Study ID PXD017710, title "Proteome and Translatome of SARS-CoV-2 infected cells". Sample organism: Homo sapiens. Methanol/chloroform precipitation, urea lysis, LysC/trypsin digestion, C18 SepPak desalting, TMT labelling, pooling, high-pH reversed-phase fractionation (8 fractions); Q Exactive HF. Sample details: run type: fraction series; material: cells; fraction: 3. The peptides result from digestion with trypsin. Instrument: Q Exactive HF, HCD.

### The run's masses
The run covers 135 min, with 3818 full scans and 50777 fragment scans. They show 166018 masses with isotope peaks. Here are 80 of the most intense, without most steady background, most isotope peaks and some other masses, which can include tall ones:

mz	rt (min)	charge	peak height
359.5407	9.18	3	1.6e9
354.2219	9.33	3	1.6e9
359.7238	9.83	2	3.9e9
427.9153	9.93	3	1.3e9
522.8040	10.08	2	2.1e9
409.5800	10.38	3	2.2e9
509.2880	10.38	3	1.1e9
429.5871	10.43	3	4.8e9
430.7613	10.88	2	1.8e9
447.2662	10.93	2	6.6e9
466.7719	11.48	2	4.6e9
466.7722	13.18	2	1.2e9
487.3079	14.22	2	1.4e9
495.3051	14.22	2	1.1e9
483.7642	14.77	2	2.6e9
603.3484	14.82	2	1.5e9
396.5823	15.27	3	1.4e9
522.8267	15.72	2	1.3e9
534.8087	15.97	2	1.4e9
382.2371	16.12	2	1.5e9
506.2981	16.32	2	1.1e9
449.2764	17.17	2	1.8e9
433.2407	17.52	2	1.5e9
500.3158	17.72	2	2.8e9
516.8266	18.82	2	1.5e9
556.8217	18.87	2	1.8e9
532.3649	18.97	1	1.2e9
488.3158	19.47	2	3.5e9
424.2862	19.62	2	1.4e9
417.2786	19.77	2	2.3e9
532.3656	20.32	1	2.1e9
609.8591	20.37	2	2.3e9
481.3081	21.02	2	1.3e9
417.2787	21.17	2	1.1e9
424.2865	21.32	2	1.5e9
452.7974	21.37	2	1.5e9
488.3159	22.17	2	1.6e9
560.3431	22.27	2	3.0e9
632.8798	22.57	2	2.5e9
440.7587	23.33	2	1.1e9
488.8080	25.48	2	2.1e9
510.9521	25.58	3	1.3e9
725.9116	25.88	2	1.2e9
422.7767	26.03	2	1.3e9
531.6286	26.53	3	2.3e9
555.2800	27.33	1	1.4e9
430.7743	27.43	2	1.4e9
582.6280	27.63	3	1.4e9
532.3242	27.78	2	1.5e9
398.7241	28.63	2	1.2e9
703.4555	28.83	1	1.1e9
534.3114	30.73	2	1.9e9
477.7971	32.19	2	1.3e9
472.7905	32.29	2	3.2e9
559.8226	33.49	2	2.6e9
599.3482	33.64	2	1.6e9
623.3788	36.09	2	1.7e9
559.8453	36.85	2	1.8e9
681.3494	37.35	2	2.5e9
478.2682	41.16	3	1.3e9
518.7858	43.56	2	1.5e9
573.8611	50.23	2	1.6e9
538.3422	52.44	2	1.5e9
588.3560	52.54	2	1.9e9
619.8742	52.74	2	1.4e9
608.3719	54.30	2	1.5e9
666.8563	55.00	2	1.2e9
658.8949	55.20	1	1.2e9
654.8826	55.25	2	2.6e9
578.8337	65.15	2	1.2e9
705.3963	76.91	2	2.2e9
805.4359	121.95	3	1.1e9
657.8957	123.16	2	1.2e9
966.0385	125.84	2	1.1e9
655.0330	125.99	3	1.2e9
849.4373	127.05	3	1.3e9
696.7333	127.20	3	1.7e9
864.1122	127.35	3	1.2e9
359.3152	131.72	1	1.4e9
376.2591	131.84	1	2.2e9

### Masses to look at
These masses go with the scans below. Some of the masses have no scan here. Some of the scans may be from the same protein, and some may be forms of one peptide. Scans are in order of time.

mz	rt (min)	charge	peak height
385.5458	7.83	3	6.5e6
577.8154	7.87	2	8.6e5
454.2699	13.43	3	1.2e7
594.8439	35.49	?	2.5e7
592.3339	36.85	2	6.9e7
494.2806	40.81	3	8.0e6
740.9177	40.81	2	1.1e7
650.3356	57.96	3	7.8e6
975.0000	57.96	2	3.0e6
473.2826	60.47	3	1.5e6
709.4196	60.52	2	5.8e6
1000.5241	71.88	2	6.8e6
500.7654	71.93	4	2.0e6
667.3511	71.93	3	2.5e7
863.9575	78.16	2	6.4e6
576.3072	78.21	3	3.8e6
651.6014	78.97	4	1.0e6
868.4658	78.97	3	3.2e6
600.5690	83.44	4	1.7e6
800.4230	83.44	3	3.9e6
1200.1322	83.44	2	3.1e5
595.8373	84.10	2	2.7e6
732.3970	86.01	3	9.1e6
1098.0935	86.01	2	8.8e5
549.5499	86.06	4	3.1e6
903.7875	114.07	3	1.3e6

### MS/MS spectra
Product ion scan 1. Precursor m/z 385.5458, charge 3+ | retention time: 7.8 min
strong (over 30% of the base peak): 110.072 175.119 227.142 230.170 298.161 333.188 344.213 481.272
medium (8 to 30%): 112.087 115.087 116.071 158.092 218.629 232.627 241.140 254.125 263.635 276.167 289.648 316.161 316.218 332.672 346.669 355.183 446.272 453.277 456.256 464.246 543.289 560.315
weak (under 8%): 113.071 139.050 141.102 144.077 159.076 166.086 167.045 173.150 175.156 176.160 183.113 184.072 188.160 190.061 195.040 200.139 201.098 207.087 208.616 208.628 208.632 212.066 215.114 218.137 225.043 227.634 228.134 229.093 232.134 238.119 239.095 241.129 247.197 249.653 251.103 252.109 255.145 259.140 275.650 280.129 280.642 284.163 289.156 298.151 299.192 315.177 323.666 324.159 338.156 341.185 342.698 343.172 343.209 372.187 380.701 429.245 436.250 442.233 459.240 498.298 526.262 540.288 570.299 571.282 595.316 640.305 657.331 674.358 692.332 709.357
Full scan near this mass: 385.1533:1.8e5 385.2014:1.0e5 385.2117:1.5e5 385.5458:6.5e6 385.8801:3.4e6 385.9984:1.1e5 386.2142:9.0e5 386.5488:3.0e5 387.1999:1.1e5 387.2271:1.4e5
Putative peptide: [TMT6plex]-NHNNIGTR (prob. 99%)
Source protein: Probable maltase-glucoamylase 2 (MGAM2, Q2M2H8)
Marked peaks: 344.213 (b1) | 110.072 (imm H) | 333.188 (y3) | 175.119 (y1) | 481.272 (b2) | 298.161 (b3^2) | 230.170 (cleaved tag) | 158.092 (y1-NH3) | 453.277 (a2) | 316.218 (a1) | 241.140 (b2^2) | 446.272 (y4) | 289.648 (b3-NH3^2) | 560.315 (y5) | 316.161 (y3-NH3) | 346.669 (b4-NH3^2) | 232.627 (b2-NH3^2) | 464.246 (b2-NH3) | 355.183 (b4^2) | 112.087 (imm R-NH3) | 276.167 (y2) | 543.289 (y5-NH3) | 674.358 (y6) | 595.316 (b3) | 200.139 (internal NI-CO) | 159.076 (internal GT) | 657.331 (y6-NH3) | 259.140 (y2-NH3) | 692.332 (b4-NH3) | 229.093 (internal NN) | 315.177 (y3-H2O) | 252.109 (internal HN) | 289.156 (b3-H2O^2) | 232.134 (b2-H2O^2) | 228.134 (internal NI) | 709.357 (b4) | 429.245 (y4-NH3) | 201.098 (internal NN-CO)

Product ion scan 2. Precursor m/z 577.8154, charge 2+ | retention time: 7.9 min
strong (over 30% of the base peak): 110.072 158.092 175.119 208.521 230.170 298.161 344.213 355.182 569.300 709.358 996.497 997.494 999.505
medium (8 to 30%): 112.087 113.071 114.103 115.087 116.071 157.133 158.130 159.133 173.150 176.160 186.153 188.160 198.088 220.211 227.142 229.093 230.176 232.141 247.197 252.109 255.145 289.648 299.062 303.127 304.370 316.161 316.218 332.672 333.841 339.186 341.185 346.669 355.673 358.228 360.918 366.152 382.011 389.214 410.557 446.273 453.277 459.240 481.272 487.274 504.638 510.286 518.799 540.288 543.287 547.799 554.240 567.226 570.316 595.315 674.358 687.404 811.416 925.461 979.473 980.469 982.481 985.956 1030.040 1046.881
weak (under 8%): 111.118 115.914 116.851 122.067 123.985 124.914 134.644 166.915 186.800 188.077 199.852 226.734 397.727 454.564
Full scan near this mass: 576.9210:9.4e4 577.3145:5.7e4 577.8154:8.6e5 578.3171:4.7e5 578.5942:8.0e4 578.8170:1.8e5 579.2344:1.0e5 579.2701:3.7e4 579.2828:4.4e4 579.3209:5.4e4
The same neutral mass as scan 1, in a different charge state and at about the same time. Shared peaks include that scan's b1, b2, b3, b4, b4^2, y1, y4 and y6.
Putative peptide: [TMT6plex]-NHNNIGTR (prob. 90%)
Source protein: Probable maltase-glucoamylase 2 (MGAM2, Q2M2H8)
Marked peaks: 230.170 (cleaved tag) | 175.119 (y1) | 355.182 (b4^2) | 158.092 (y1-NH3) | 709.358 (b4) | 569.300 (p-NH3^2) | 344.213 (b1) | 110.072 (imm H) | 316.218 (a1) | 674.358 (y6) | 481.272 (b2) | 811.416 (y7) | 112.087 (imm R-NH3) | 453.277 (a2) | 446.273 (y4) | 543.287 (y5-NH3) | 346.669 (b4-NH3^2) | 595.315 (b3) | 366.152 (internal HNN) | 316.161 (y3-NH3)

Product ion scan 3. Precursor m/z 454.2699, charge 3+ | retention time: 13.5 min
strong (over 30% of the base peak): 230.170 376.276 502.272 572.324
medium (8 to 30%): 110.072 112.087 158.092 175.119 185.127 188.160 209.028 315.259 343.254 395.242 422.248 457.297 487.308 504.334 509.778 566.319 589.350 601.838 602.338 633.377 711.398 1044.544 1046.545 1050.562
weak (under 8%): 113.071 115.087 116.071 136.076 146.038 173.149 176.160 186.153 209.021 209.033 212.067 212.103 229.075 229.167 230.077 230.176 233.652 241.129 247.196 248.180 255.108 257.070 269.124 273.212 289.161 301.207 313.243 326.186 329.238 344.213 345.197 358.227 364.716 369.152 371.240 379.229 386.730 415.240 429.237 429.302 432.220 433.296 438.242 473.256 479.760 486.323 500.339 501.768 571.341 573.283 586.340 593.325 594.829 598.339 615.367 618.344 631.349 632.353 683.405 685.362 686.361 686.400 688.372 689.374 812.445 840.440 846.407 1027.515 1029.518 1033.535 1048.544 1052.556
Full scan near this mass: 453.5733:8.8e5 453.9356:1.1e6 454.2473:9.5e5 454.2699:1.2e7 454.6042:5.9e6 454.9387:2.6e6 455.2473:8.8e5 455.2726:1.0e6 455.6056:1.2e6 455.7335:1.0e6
Putative peptide: [TMT6plex]-INDREQK[TMT6plex] (prob. 99%)
Source protein: Rho GTPase-activating protein 35 (ARHGAP35, Q9NRY4)
Marked peaks: 230.170 (cleaved tag) | 376.276 (y1) | 572.324 (b3) | 487.308 (y2-NH3) | 343.254 (b1) | 504.334 (y2) | 395.242 (y4^2) | 457.297 (b2) | 633.377 (y3) | 315.259 (a1) | 112.087 (imm R-NH3) | 509.778 (y6^2) | 711.398 (b4-NH3) | 364.716 (b4^2) | 615.367 (y3-H2O) | 386.730 (y4-NH3^2) | 429.237 (b5^2) | 840.440 (b5-NH3) | 486.323 (y2-H2O) | 429.302 (a2)

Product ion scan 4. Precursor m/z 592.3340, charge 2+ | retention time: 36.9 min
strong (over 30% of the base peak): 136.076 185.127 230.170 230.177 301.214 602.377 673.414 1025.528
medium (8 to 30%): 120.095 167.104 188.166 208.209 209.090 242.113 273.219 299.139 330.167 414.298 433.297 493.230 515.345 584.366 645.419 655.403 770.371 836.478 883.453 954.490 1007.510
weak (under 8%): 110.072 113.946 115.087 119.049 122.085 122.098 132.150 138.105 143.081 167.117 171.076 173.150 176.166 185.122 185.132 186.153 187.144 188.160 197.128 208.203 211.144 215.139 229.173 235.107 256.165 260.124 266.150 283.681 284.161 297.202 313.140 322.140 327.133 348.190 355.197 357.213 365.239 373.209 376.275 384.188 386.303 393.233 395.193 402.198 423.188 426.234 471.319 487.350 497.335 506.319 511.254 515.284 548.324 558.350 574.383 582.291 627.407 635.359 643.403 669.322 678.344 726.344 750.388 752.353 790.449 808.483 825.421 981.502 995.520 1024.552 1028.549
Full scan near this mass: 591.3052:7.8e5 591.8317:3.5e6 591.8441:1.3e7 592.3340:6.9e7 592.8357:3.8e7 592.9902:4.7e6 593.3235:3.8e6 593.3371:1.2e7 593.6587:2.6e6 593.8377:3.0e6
Putative peptide: unassigned

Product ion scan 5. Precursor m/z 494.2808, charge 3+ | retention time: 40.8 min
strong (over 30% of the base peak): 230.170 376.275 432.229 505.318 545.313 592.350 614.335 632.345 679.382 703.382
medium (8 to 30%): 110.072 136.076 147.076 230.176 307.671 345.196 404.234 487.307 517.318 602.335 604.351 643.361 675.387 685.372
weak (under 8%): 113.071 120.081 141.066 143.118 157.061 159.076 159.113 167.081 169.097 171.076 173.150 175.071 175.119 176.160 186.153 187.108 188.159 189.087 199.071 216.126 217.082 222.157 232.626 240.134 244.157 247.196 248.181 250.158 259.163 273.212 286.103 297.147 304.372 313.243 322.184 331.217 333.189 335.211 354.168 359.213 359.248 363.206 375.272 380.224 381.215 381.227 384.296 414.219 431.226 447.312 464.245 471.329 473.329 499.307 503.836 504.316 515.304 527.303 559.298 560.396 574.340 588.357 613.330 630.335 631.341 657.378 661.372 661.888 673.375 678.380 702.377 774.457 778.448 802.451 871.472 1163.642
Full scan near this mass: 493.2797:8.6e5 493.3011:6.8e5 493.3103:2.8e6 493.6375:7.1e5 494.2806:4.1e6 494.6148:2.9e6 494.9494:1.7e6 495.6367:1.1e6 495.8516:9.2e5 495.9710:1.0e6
Putative peptide: [TMT6plex]-DSISAVSSEK[TMT6plex] (prob. 99%)
Source protein: Microtubule-associated protein 1B (MAP1B, P46821)
Marked peaks: 632.345 (b4) | 614.335 (b4-H2O) | 376.275 (y1) | 703.382 (b5) | 230.170 (cleaved tag) | 679.382 (y4) | 432.229 (b2) | 505.318 (y2) | 592.350 (y3) | 545.313 (b3) | 675.387 (a5) | 685.372 (b5-H2O) | 517.318 (a3) | 345.196 (b1) | 604.351 (a4) | 487.307 (y2-H2O) | 147.076 (internal SS-CO) | 404.234 (a2) | 189.087 (internal SE-CO) | 527.303 (b3-H2O) | 802.451 (b6) | 175.071 (internal SS) | 187.108 (internal VS) | 244.157 (y2-H2O^2) | 381.215 (y5-NH3^2) | 574.340 (y3-H2O) | 778.448 (y5) | 871.472 (b7-H2O) | 661.372 (y4-H2O) | 141.066 (internal SA-H2O) | 157.061 (internal SS-H2O) | 169.097 (internal VS-H2O) | 159.113 (internal VS-CO) | 414.219 (b2-H2O) | 359.248 (y1-NH3) | 217.082 (internal SE) | 159.076 (internal SA) | 199.071 (internal SE-H2O) | 774.457 (a6)

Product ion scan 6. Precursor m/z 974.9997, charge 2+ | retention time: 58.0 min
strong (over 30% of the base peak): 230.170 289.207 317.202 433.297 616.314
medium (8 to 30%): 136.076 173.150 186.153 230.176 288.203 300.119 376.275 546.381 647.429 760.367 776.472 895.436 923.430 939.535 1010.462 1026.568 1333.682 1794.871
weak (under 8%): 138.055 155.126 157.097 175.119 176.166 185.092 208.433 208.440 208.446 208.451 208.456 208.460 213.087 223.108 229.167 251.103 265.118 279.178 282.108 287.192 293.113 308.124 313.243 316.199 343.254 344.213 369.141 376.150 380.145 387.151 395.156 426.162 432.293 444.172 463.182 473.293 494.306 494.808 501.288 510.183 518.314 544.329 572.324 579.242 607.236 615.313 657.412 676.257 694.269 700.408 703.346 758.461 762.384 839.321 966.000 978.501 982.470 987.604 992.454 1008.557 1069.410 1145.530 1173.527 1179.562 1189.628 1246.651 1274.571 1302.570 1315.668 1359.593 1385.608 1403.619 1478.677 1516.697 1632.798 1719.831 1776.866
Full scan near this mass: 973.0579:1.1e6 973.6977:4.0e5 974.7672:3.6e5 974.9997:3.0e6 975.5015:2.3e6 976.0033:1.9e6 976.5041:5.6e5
Putative peptide: [TMT6plex]-SPSDSGYSYETIGK[TMT6plex] (prob. 99%)
Source protein: Microtubule-associated protein 1B (MAP1B, P46821)
Marked peaks: 230.170 (cleaved tag) | 616.314 (b4) | 433.297 (y2) | 317.202 (b1) | 289.207 (a1) | 376.275 (y1) | 647.429 (y4) | 136.076 (imm Y) | 546.381 (y3) | 1026.568 (y7) | 760.367 (b6) | 776.472 (y5) | 895.436 (a7) | 939.535 (y6) | 1333.682 (y10) | 923.430 (b7) | 1010.462 (b8) | 300.119 (internal PSD) | 1302.570 (b10) | 1632.798 (y13) | 703.346 (b5) | 1403.619 (b11) | 992.454 (b8-H2O) | 1189.628 (y8) | 1385.608 (b11-H2O) | 1145.530 (a9) | 1246.651 (y9) | 223.108 (internal YS-CO) | 607.236 (internal PSDSGY) | 501.288 (b3) | 758.461 (y5-H2O) | 1173.527 (b9) | 387.151 (internal PSDS) | 251.103 (internal YS) | 282.108 (internal PSD-H2O) | 982.470 (a8) | 473.293 (a3) | 1274.571 (a10) | 185.092 (internal PS) | 1516.697 (b12) | 1315.668 (y10-H2O) | 1008.557 (y7-H2O) | 380.145 (internal SYE) | 444.172 (internal PSDSG) | 293.113 (internal YE) | 308.124 (internal SGY) | 966.000 (p-H2O^2) | 395.156 (internal SGYS) | 265.118 (internal YE-CO) | 615.313 (y9-NH3^2) | 157.097 (internal PS-CO)

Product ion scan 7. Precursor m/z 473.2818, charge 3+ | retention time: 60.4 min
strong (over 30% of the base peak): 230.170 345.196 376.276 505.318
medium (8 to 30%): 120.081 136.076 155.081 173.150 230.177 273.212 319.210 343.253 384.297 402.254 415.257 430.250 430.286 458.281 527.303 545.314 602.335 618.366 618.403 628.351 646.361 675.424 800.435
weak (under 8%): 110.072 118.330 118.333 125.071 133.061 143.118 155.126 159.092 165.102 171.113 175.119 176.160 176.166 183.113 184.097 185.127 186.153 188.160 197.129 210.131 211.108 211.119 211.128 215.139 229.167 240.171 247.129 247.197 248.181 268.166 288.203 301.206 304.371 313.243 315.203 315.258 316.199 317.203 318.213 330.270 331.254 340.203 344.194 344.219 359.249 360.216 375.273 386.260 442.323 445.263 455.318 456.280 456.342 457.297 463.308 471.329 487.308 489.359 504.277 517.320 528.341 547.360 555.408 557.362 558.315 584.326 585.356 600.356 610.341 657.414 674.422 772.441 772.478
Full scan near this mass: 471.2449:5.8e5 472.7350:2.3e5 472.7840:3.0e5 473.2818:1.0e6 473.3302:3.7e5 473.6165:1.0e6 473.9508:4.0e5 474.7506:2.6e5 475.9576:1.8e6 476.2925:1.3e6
Putative peptide: [TMT6plex]-DLSTPGLEK[TMT6plex] (prob. 99%)
Source protein: Microtubule-associated protein 1B (MAP1B, P46821)
Marked peaks: 230.170 (cleaved tag) | 376.276 (y1) | 505.318 (y2) | 345.196 (b1) | 675.424 (y4) | 545.314 (b3) | 155.081 (internal PG) | 458.281 (b2) | 646.361 (b4) | 527.303 (b3-H2O) | 628.351 (b4-H2O) | 618.366 (a4) | 430.286 (a2) | 800.435 (b6) | 618.403 (y3) | 487.308 (y2-H2O) | 517.320 (a3) | 317.203 (a1) | 772.478 (y5) | 268.166 (internal PGL) | 143.118 (internal GL-CO) | 171.113 (internal GL) | 657.414 (y4-H2O) | 359.249 (y1-NH3) | 772.441 (a6)

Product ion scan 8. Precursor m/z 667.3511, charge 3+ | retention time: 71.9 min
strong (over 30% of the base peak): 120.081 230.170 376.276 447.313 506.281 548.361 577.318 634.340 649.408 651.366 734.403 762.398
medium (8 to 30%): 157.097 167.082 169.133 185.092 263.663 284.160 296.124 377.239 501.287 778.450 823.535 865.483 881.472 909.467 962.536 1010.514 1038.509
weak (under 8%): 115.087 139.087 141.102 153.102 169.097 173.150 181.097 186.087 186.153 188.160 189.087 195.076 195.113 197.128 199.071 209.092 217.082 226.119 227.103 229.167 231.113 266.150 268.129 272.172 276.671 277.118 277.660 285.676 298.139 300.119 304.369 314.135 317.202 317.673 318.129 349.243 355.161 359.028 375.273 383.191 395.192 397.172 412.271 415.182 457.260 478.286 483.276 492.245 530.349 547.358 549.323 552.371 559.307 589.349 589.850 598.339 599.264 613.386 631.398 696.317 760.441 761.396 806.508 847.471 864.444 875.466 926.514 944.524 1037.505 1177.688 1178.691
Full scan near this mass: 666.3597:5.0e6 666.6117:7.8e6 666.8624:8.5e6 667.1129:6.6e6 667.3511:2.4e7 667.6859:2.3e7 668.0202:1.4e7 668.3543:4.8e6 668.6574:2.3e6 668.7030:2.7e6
Putative peptide: [TMT6plex]-FEAGQFEPSETTAK[TMT6plex] (prob. 99%)
Source protein: Cytochrome c oxidase assembly factor 6 homolog (COA6, Q5JTJ3)
Marked peaks: 762.398 (b5) | 120.081 (imm F) | 230.170 (cleaved tag) | 447.313 (y2) | 376.276 (y1) | 506.281 (b2) | 649.408 (y4) | 634.340 (b4) | 548.361 (y3) | 577.318 (b3) | 734.403 (a5) | 909.467 (b6) | 1038.509 (b7) | 962.536 (y7) | 865.483 (y6) | 185.092 (internal PS) | 167.082 (internal PS-H2O) | 157.097 (internal PS-CO) | 881.472 (a6) | 377.239 (b1) | 296.124 (internal EPS-H2O) | 778.450 (y5) | 1010.514 (a7) | 314.135 (internal EPS) | 478.286 (a2) | 349.243 (a1) | 277.118 (internal FE) | 549.323 (a3) | 186.087 (internal GQ) | 760.441 (y5-H2O) | 217.082 (internal SE) | 847.471 (y6-H2O) | 944.524 (y7-H2O) | 300.119 (internal SET-H2O) | 209.092 (internal EP-H2O) | 199.071 (internal SE-H2O) | 227.103 (internal EP) | 415.182 (internal PSET) | 631.398 (y4-H2O) | 559.307 (b3-H2O) | 530.349 (y3-H2O) | 189.087 (internal SE-CO) | 318.129 (internal SET)

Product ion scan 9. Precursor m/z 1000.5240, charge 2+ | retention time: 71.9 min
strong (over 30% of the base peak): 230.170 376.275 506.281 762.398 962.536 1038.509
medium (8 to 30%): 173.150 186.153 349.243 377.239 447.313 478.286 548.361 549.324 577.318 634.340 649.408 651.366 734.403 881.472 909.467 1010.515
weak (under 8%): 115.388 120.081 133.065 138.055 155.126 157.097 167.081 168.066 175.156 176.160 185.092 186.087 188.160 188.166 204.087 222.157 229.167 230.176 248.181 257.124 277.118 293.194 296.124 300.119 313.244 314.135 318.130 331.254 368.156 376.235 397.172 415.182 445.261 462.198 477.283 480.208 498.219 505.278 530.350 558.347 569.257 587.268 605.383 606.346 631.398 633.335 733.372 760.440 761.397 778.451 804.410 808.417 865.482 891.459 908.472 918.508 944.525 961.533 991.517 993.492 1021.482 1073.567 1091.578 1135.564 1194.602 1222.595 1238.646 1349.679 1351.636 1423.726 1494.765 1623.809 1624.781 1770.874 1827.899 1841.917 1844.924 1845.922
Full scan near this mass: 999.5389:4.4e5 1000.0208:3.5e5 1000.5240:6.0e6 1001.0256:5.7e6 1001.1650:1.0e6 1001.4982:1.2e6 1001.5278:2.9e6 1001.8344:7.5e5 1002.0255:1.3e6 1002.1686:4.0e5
The same neutral mass as scan 8, in a different charge state and at about the same time. Shared peaks include that scan's b7, y1, y2, y3, y4, y5, y6 and y7.
Putative peptide: [TMT6plex]-FEAGQFEPSETTAK[TMT6plex] (prob. 99%)
Source protein: Cytochrome c oxidase assembly factor 6 homolog (COA6, Q5JTJ3)
Marked peaks: 230.170 (cleaved tag) | 506.281 (b2) | 762.398 (b5) | 962.536 (y7) | 1038.509 (b7) | 376.275 (y1) | 377.239 (b1) | 634.340 (b4) | 577.318 (b3) | 909.467 (b6) | 447.313 (y2) | 734.403 (a5) | 478.286 (a2) | 349.243 (a1) | 649.408 (y4) | 548.361 (y3) | 881.472 (a6) | 1010.515 (a7) | 549.324 (a3) | 1091.578 (y8) | 865.482 (y6) | 1238.646 (y9) | 778.451 (y5) | 944.525 (y7-H2O) | 120.081 (imm F) | 185.092 (internal PS) | 296.124 (internal EPS-H2O) | 314.135 (internal EPS) | 1073.567 (y8-H2O) | 257.124 (internal AGQ) | 1423.726 (y11) | 186.087 (internal GQ) | 277.118 (internal FE) | 1351.636 (b10) | 760.440 (y5-H2O) | 530.350 (y3-H2O) | 167.081 (internal PS-H2O) | 415.182 (internal PSET) | 1021.482 (b7-NH3) | 1494.765 (y12) | 157.097 (internal PS-CO) | 606.346 (a4) | 1222.595 (b9) | 1624.781 (b13) | 991.517 (p-H2O^2) | 1135.564 (b8) | 1623.809 (y13) | 462.198 (internal GQFE) | 300.119 (internal SET-H2O) | 587.268 (internal PSETTA) | 631.398 (y4-H2O) | 1194.602 (a9) | 891.459 (b6-H2O) | 318.130 (internal SET) | 1349.679 (y10-NH3)

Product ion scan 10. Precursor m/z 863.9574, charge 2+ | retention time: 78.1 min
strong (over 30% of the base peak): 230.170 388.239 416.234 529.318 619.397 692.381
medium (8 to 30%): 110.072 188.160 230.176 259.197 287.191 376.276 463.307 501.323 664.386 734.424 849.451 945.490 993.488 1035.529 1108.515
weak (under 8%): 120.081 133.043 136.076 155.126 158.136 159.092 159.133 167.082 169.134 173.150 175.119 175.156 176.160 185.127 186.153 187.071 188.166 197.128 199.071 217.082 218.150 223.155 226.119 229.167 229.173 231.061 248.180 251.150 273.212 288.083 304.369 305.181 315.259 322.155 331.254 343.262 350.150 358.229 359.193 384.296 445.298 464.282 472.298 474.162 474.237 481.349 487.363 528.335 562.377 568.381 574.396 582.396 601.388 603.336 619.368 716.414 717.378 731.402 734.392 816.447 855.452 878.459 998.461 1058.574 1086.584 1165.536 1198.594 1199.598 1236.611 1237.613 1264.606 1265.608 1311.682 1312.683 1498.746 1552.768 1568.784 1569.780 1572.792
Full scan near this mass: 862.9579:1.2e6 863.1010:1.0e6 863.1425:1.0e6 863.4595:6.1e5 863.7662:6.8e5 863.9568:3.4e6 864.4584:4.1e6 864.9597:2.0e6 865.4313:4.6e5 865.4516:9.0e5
Putative peptide: [TMT6plex]-GELYWDDGVSK[TMT6plex] (prob. 99%)
Source protein: Probable maltase-glucoamylase 2 (MGAM2, Q2M2H8)
Marked peaks: 230.170 (cleaved tag) | 416.234 (b2) | 529.318 (b3) | 619.397 (y4) | 388.239 (a2) | 692.381 (b4) | 463.307 (y2) | 376.276 (y1) | 501.323 (a3) | 664.386 (a4) | 287.191 (b1) | 734.424 (y5) | 993.488 (b6) | 1108.515 (b7) | 849.451 (y6) | 1035.529 (y7) | 259.197 (a1) | 1165.536 (b8) | 159.092 (imm W) | 136.076 (imm Y) | 878.459 (b5) | 1199.598 (y8 iso1) | 1198.594 (y8) | 562.377 (y3) | 1237.613 (a9 iso1) | 1265.608 (b9 iso1) | 1236.611 (a9) | 1264.606 (b9) | 601.388 (y4-H2O) | 322.155 (internal YW-CO) | 445.298 (y2-H2O) | 350.150 (internal YW) | 288.083 (internal DDG) | 1312.683 (y9 iso1) | 1311.682 (y9) | 474.162 (internal WDDG) | 231.061 (internal DD) | 716.414 (y5-H2O)

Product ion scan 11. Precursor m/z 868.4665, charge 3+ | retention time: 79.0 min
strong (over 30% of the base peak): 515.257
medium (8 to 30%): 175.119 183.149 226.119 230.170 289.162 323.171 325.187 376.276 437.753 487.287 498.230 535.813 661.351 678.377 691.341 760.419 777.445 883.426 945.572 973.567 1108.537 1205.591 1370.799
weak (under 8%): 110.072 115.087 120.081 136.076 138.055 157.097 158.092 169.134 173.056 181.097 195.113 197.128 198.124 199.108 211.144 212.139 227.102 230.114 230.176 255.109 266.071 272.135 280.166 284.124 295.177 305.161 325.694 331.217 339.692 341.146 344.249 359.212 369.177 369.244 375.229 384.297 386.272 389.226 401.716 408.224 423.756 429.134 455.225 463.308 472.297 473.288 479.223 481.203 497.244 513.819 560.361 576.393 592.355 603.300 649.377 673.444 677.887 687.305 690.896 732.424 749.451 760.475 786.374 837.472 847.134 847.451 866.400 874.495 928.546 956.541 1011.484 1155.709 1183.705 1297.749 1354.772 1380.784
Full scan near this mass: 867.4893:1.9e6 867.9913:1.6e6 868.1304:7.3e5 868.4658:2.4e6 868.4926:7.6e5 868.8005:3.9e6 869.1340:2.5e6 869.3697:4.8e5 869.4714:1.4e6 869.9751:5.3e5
Putative peptide: [TMT6plex]-RYEVPVPLNTPPQPVGDPENR (prob. 99%)
Source protein: Probable maltase-glucoamylase 2 (MGAM2, Q2M2H8)
Marked peaks: 515.257 (y4) | 883.426 (y8) | 945.572 (a6) | 230.170 (cleaved tag) | 973.567 (b6) | 437.753 (b5^2) | 289.162 (y2) | 487.287 (b6^2) | 1108.537 (y10) | 535.813 (b7^2) | 678.377 (b3) | 183.149 (internal PL-CO) | 226.119 (internal PQ) | 323.171 (internal PPQ) | 325.187 (internal PLN) | 760.419 (b4-NH3) | 777.445 (b4) | 1205.591 (y11) | 661.351 (b3-NH3) | 175.119 (y1) | 498.230 (y4-NH3) | 649.377 (b9^2) | 339.692 (b3^2) | 272.135 (y2-NH3) | 211.144 (internal PL) | 603.300 (y11^2) | 592.355 (b8^2) | 1155.709 (a8) | 389.226 (b4^2) | 169.134 (internal VP-CO) | 369.177 (internal PVGD) | 687.305 (y6) | 874.495 (b5) | 956.541 (b6-NH3) | 227.102 (internal PE) | 1297.749 (b9) | 199.108 (internal TP) | 690.896 (b10-H2O^2) | 386.272 (b1) | 197.128 (internal VP) | 749.451 (a4) | 198.124 (internal PQ-CO) | 181.097 (internal TP-H2O) | 497.244 (y4-H2O) | 866.400 (y8-NH3) | 786.374 (y7) | 195.113 (internal PP) | 341.146 (internal PEN) | 173.056 (internal GD) | 1011.484 (y9) | 136.076 (imm Y) | 1380.784 (b10-H2O) | 158.092 (y1-NH3) | 157.097 (internal VG) | 1183.705 (b8)

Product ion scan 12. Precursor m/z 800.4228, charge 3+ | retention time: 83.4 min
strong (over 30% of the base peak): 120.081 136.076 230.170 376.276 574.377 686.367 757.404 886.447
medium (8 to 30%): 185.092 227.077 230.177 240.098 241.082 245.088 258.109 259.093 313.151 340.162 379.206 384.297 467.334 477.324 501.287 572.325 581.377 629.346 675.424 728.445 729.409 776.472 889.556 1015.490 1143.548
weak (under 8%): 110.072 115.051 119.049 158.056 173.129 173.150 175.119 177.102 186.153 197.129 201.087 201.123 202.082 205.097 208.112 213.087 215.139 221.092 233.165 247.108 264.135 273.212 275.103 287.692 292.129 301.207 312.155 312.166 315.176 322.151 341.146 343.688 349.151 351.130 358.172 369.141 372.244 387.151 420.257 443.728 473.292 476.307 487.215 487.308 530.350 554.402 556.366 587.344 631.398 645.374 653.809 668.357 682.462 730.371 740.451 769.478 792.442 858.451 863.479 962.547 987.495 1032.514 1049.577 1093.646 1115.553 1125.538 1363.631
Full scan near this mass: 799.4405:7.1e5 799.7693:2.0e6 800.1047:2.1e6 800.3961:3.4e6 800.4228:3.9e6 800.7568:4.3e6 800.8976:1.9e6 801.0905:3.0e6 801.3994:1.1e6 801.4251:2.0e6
Putative peptide: [TMT6plex]-AAEAGGAEEQYGFLTTPTK[TMT6plex] (prob. 99%)
Source protein: Microtubule-associated protein 1B (MAP1B, P46821)
Marked peaks: 574.377 (y3) | 686.367 (b6) | 757.404 (b7) | 886.447 (b8) | 136.076 (imm Y) | 120.081 (imm F) | 230.170 (cleaved tag) | 376.276 (y1) | 1015.490 (b9) | 776.472 (y5) | 675.424 (y4) | 501.287 (b3) | 1143.548 (b10) | 629.346 (b5) | 477.324 (y2) | 572.325 (b4) | 240.098 (internal EQ-H2O) | 241.082 (internal EE-H2O) | 729.409 (a7) | 259.093 (internal EE) | 258.109 (internal EQ) | 889.556 (y6) | 301.207 (b1) | 858.451 (a8) | 201.087 (internal AE) | 372.244 (b2) | 287.692 (y3^2) | 369.141 (internal EEQ-H2O) | 987.495 (a9) | 177.102 (internal GF-CO) | 1115.553 (a10) | 1363.631 (b12) | 473.292 (a3) | 115.051 (internal GG) | 221.092 (internal YG) | 1093.646 (y8) | 273.212 (a1) | 215.139 (internal LT) | 556.366 (y3-H2O) | 1125.538 (b10-H2O) | 205.097 (internal GF) | 387.151 (internal EEQ) | 668.357 (b6-H2O) | 292.129 (internal QY) | 197.129 (internal LT-H2O) | 264.135 (internal QY-CO) | 349.151 (internal QYG)

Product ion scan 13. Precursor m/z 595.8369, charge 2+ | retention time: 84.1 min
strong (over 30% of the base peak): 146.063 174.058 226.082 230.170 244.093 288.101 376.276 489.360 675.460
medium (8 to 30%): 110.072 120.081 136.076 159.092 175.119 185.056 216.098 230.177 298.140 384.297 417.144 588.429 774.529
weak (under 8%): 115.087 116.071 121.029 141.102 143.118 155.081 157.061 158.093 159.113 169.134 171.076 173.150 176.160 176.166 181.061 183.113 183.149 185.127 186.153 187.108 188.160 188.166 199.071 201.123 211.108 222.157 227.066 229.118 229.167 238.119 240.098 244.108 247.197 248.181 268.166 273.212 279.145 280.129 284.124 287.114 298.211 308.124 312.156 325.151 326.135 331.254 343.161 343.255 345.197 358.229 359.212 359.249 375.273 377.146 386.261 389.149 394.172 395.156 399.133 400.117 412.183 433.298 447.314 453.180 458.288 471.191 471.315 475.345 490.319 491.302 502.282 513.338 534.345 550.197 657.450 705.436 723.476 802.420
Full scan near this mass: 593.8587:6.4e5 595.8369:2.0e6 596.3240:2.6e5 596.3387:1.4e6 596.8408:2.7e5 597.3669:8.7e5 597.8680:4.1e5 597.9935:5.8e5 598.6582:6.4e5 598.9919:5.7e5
Putative peptide: [Acetyl]-MNEVSVIK[TMT6plex] (prob. 99%)
Source protein: RAC-beta serine/threonine-protein kinase (AKT2, P31751)
Marked peaks: 376.276 (y1) | 489.360 (y2) | 244.093 (internal NE) | 230.170 (cleaved tag) | 675.460 (y4) | 288.101 (b2) | 174.058 (b1) | 226.082 (internal NE-H2O) | 146.063 (a1) | 417.144 (b3) | 216.098 (internal NE-CO) | 588.429 (y3) | 774.529 (y5) | 400.117 (b3-NH3) | 187.108 (internal VS) | 389.149 (a3) | 359.249 (y1-NH3) | 201.123 (internal EV-CO) | 343.161 (internal NEV) | 325.151 (internal NEV-H2O) | 211.108 (internal EV-H2O) | 159.113 (internal VS-CO) | 657.450 (y4-H2O) | 229.118 (internal EV) | 399.133 (b3-H2O)

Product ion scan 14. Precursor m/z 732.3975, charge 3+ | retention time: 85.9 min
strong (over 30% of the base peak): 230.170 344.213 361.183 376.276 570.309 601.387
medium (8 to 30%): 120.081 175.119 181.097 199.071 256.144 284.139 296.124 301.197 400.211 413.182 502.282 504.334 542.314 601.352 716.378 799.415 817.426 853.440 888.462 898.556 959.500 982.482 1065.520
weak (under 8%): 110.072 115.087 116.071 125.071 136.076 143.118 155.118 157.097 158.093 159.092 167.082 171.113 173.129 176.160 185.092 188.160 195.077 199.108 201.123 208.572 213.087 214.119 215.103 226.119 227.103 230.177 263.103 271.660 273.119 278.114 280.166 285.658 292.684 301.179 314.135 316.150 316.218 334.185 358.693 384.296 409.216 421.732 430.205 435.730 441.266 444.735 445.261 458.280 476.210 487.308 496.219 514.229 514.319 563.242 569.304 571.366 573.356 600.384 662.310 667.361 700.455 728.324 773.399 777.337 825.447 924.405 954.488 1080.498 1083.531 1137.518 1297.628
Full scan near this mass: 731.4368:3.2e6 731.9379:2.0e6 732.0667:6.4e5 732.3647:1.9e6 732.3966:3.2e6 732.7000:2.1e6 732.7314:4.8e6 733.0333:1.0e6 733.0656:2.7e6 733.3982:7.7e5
Putative peptide: [TMT6plex]-NPEPWETVDPTVPQK[TMT6plex] (prob. 99%)
Source protein: Normal mucosa of esophagus-specific gene 1 protein (NMES1, Q9C002)
Marked peaks: 601.387 (y3) | 570.309 (b3) | 376.276 (y1) | 230.170 (cleaved tag) | 344.213 (b1) | 181.097 (internal PT-H2O) | 504.334 (y2) | 296.124 (internal DPT-H2O) | 284.139 (internal PW) | 853.440 (b5) | 542.314 (a3) | 301.197 (y3^2) | 982.482 (b6) | 1065.520 (b7-H2O) | 898.556 (y6) | 413.182 (internal EPW) | 256.144 (internal PW-CO) | 667.361 (b4) | 159.092 (imm W) | 213.087 (internal DP) | 173.129 (internal TV-CO) | 487.308 (y2-NH3) | 199.108 (internal PT) | 825.447 (a5) | 171.113 (internal PT-CO) | 1083.531 (b7) | 316.218 (a1) | 700.455 (y4) | 1297.628 (b9) | 441.266 (b2) | 226.119 (internal PQ) | 314.135 (internal DPT) | 185.092 (internal DP-CO) | 201.123 (internal TV) | 292.684 (y3-NH3^2) | 954.488 (a6) | 316.150 (internal TVD) | 215.103 (internal VD) | 227.103 (internal PE) | 514.229 (internal PWET) | 728.324 (internal PWETVD)

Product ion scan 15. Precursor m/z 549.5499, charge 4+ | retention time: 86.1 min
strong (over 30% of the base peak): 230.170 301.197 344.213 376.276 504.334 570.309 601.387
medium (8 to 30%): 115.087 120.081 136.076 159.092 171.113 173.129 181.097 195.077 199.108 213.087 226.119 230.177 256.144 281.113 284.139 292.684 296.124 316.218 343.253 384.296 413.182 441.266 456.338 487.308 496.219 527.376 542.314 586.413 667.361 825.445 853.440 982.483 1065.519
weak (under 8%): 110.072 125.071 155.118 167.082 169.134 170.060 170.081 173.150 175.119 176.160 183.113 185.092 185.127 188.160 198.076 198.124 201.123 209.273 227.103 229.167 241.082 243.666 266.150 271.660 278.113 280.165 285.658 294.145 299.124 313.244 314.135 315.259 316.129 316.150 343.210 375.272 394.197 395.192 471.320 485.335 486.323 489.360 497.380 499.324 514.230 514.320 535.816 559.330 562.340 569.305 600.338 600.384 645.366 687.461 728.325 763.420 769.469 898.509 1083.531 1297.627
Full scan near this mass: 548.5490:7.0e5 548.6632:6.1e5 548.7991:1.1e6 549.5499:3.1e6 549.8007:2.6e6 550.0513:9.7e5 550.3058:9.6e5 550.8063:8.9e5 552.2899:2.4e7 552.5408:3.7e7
Same neutral mass as scan 14, in a different charge state and at about the same time. Shared peaks include scan 14's b5, b6, b7, b9, y1, y2, y3 and y3^2.
Putative peptide: [TMT6plex]-NPEPWETVDPTVPQK[TMT6plex] (prob. 99%)
Source protein: Normal mucosa of esophagus-specific gene 1 protein (NMES1, Q9C002)
Marked peaks: 570.309 (b3) | 601.387 (y3) | 376.276 (y1) | 344.213 (b1) | 230.170 (cleaved tag) | 504.334 (y2) | 301.197 (y3^2) | 542.314 (a3) | 181.097 (internal PT-H2O) | 284.139 (internal PW) | 296.124 (internal DPT-H2O) | 487.308 (y2-NH3) | 159.092 (imm W) | 256.144 (internal PW-CO) | 413.182 (internal EPW) | 853.440 (b5) | 213.087 (internal DP) | 982.483 (b6) | 199.108 (internal PT) | 292.684 (y3-NH3^2) | 667.361 (b4) | 171.113 (internal PT-CO) | 1065.519 (b7-H2O) | 173.129 (internal TV-CO) | 316.218 (a1) | 441.266 (b2) | 825.445 (a5) | 226.119 (internal PQ) | 201.123 (internal TV) | 198.124 (internal PQ-CO) | 314.135 (internal DPT) | 185.092 (internal DP-CO) | 728.325 (internal PWETVD) | 316.150 (internal TVD) | 1083.531 (b7) | 514.230 (internal PWET) | 486.323 (y2-H2O) | 227.103 (internal PE) | 1297.627 (b9) | 183.113 (internal TV-H2O) | 316.129 (internal WE)

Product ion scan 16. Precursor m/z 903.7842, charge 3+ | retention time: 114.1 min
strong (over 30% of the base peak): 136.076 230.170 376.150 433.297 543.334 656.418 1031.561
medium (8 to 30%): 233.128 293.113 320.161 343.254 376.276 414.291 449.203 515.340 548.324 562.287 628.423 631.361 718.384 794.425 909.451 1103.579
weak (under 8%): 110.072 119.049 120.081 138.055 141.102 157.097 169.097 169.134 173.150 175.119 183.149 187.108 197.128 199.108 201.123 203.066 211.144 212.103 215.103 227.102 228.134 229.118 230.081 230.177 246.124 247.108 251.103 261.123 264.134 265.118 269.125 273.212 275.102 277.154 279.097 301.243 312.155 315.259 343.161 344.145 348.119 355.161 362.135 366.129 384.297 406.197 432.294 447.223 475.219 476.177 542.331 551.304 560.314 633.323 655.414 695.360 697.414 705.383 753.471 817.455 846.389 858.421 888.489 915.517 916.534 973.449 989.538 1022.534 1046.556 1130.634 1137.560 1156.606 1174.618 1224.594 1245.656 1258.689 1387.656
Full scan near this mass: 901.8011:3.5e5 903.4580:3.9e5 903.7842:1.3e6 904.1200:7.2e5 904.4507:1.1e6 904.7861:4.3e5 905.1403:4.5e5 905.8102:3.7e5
Putative peptide: [TMT6plex]-LAEIPYDVQYSDIDYM[Oxidation]DGK[TMT6plex] (prob. 99%)
Source protein: Probable maltase-glucoamylase 2 (MGAM2, Q2M2H8)
Marked peaks: 543.334 (b3) | 656.418 (b4) | 136.076 (imm Y) | 433.297 (y2) | 376.150 (internal PYD) | 1031.561 (b7) | 230.170 (cleaved tag) | 548.324 (y3) | 909.451 (y6-CH4SO) | 794.425 (y5-CH4SO) | 376.276 (y1) | 631.361 (y4-CH4SO) | 628.423 (a4) | 414.291 (b2) | 343.254 (b1) | 233.128 (internal PY-CO) | 515.340 (a3) | 1130.634 (b8) | 187.108 (internal DV-CO) | 261.123 (internal PY) | 228.134 (internal VQ) | 1224.594 (y9-CH4SO) | 695.360 (y4) | 315.259 (a1) | 973.449 (y6) | 201.123 (internal DI-CO) | 916.534 (b6) | 858.421 (y5) | 1022.534 (y7-CH4SO) | 229.118 (internal DI) | 215.103 (internal DV) | 251.103 (internal YS) | 183.149 (internal IP-CO) | 475.219 (internal PYDV) | 211.144 (internal IP) | 203.066 (internal SD) | 753.471 (b5) | 366.129 (internal YSD) | 348.119 (internal YSD-H2O) | 1258.689 (b9) | 1387.656 (y10-CH4SO) | 279.097 (internal YD) | 343.161 (internal DVQ) | 344.145 (internal DID) | 1137.560 (y8-CH4SO)

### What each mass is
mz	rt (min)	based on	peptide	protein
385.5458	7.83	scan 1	[TMT6plex]-NHNNIGTR	MGAM2
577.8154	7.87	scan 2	[TMT6plex]-NHNNIGTR	MGAM2
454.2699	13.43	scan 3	[TMT6plex]-INDREQK[TMT6plex]	ARHGAP35
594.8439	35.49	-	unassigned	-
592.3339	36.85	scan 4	unassigned	-
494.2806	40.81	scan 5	[TMT6plex]-DSISAVSSEK[TMT6plex]	MAP1B
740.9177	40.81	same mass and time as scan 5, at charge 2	[TMT6plex]-DSISAVSSEK[TMT6plex]	MAP1B
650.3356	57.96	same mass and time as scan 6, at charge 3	[TMT6plex]-SPSDSGYSYETIGK[TMT6plex]	MAP1B
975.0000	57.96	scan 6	[TMT6plex]-SPSDSGYSYETIGK[TMT6plex]	MAP1B
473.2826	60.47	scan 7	[TMT6plex]-DLSTPGLEK[TMT6plex]	MAP1B
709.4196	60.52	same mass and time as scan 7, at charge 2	[TMT6plex]-DLSTPGLEK[TMT6plex]	MAP1B
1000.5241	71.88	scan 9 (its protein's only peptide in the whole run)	[TMT6plex]-FEAGQFEPSETTAK[TMT6plex]	COA6 (rests on one peptide)
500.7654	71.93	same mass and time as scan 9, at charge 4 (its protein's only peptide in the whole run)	[TMT6plex]-FEAGQFEPSETTAK[TMT6plex]	COA6 (rests on one peptide)
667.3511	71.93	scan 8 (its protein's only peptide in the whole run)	[TMT6plex]-FEAGQFEPSETTAK[TMT6plex]	COA6 (rests on one peptide)
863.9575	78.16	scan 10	[TMT6plex]-GELYWDDGVSK[TMT6plex]	MGAM2
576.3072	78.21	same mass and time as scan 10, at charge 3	[TMT6plex]-GELYWDDGVSK[TMT6plex]	MGAM2
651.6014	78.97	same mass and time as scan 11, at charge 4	[TMT6plex]-RYEVPVPLNTPPQPVGDPENR	MGAM2
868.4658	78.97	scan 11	[TMT6plex]-RYEVPVPLNTPPQPVGDPENR	MGAM2
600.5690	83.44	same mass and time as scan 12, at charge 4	[TMT6plex]-AAEAGGAEEQYGFLTTPTK[TMT6plex]	MAP1B
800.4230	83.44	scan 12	[TMT6plex]-AAEAGGAEEQYGFLTTPTK[TMT6plex]	MAP1B
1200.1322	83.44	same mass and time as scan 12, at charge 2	[TMT6plex]-AAEAGGAEEQYGFLTTPTK[TMT6plex]	MAP1B
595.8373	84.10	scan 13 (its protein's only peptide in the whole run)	[Acetyl]-MNEVSVIK[TMT6plex]	AKT2 (rests on one peptide)
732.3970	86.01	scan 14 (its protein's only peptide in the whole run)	[TMT6plex]-NPEPWETVDPTVPQK[TMT6plex]	NMES1 (rests on one peptide)
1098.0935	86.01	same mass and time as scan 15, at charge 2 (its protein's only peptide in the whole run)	[TMT6plex]-NPEPWETVDPTVPQK[TMT6plex]	NMES1 (rests on one peptide)
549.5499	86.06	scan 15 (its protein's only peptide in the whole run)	[TMT6plex]-NPEPWETVDPTVPQK[TMT6plex]	NMES1 (rests on one peptide)
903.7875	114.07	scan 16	[TMT6plex]-LAEIPYDVQYSDIDYM[Oxidation]DGK[TMT6plex]	MGAM2

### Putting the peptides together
- Scans 1, 2, 10, 11 and 16: 4 peptides of Probable maltase-glucoamylase 2 (MGAM2, Q2M2H8). These scans cover residues 357-375, 801-811, 1017-1037 and 1537-1544 of its 2515 residues.
- Scans 5, 6, 7 and 12: 4 peptides of Microtubule-associated protein 1B (MAP1B, P46821). These scans cover residues 1052-1070, 1241-1250, 1850-1858 and 1915-1928 of its 2468 residues.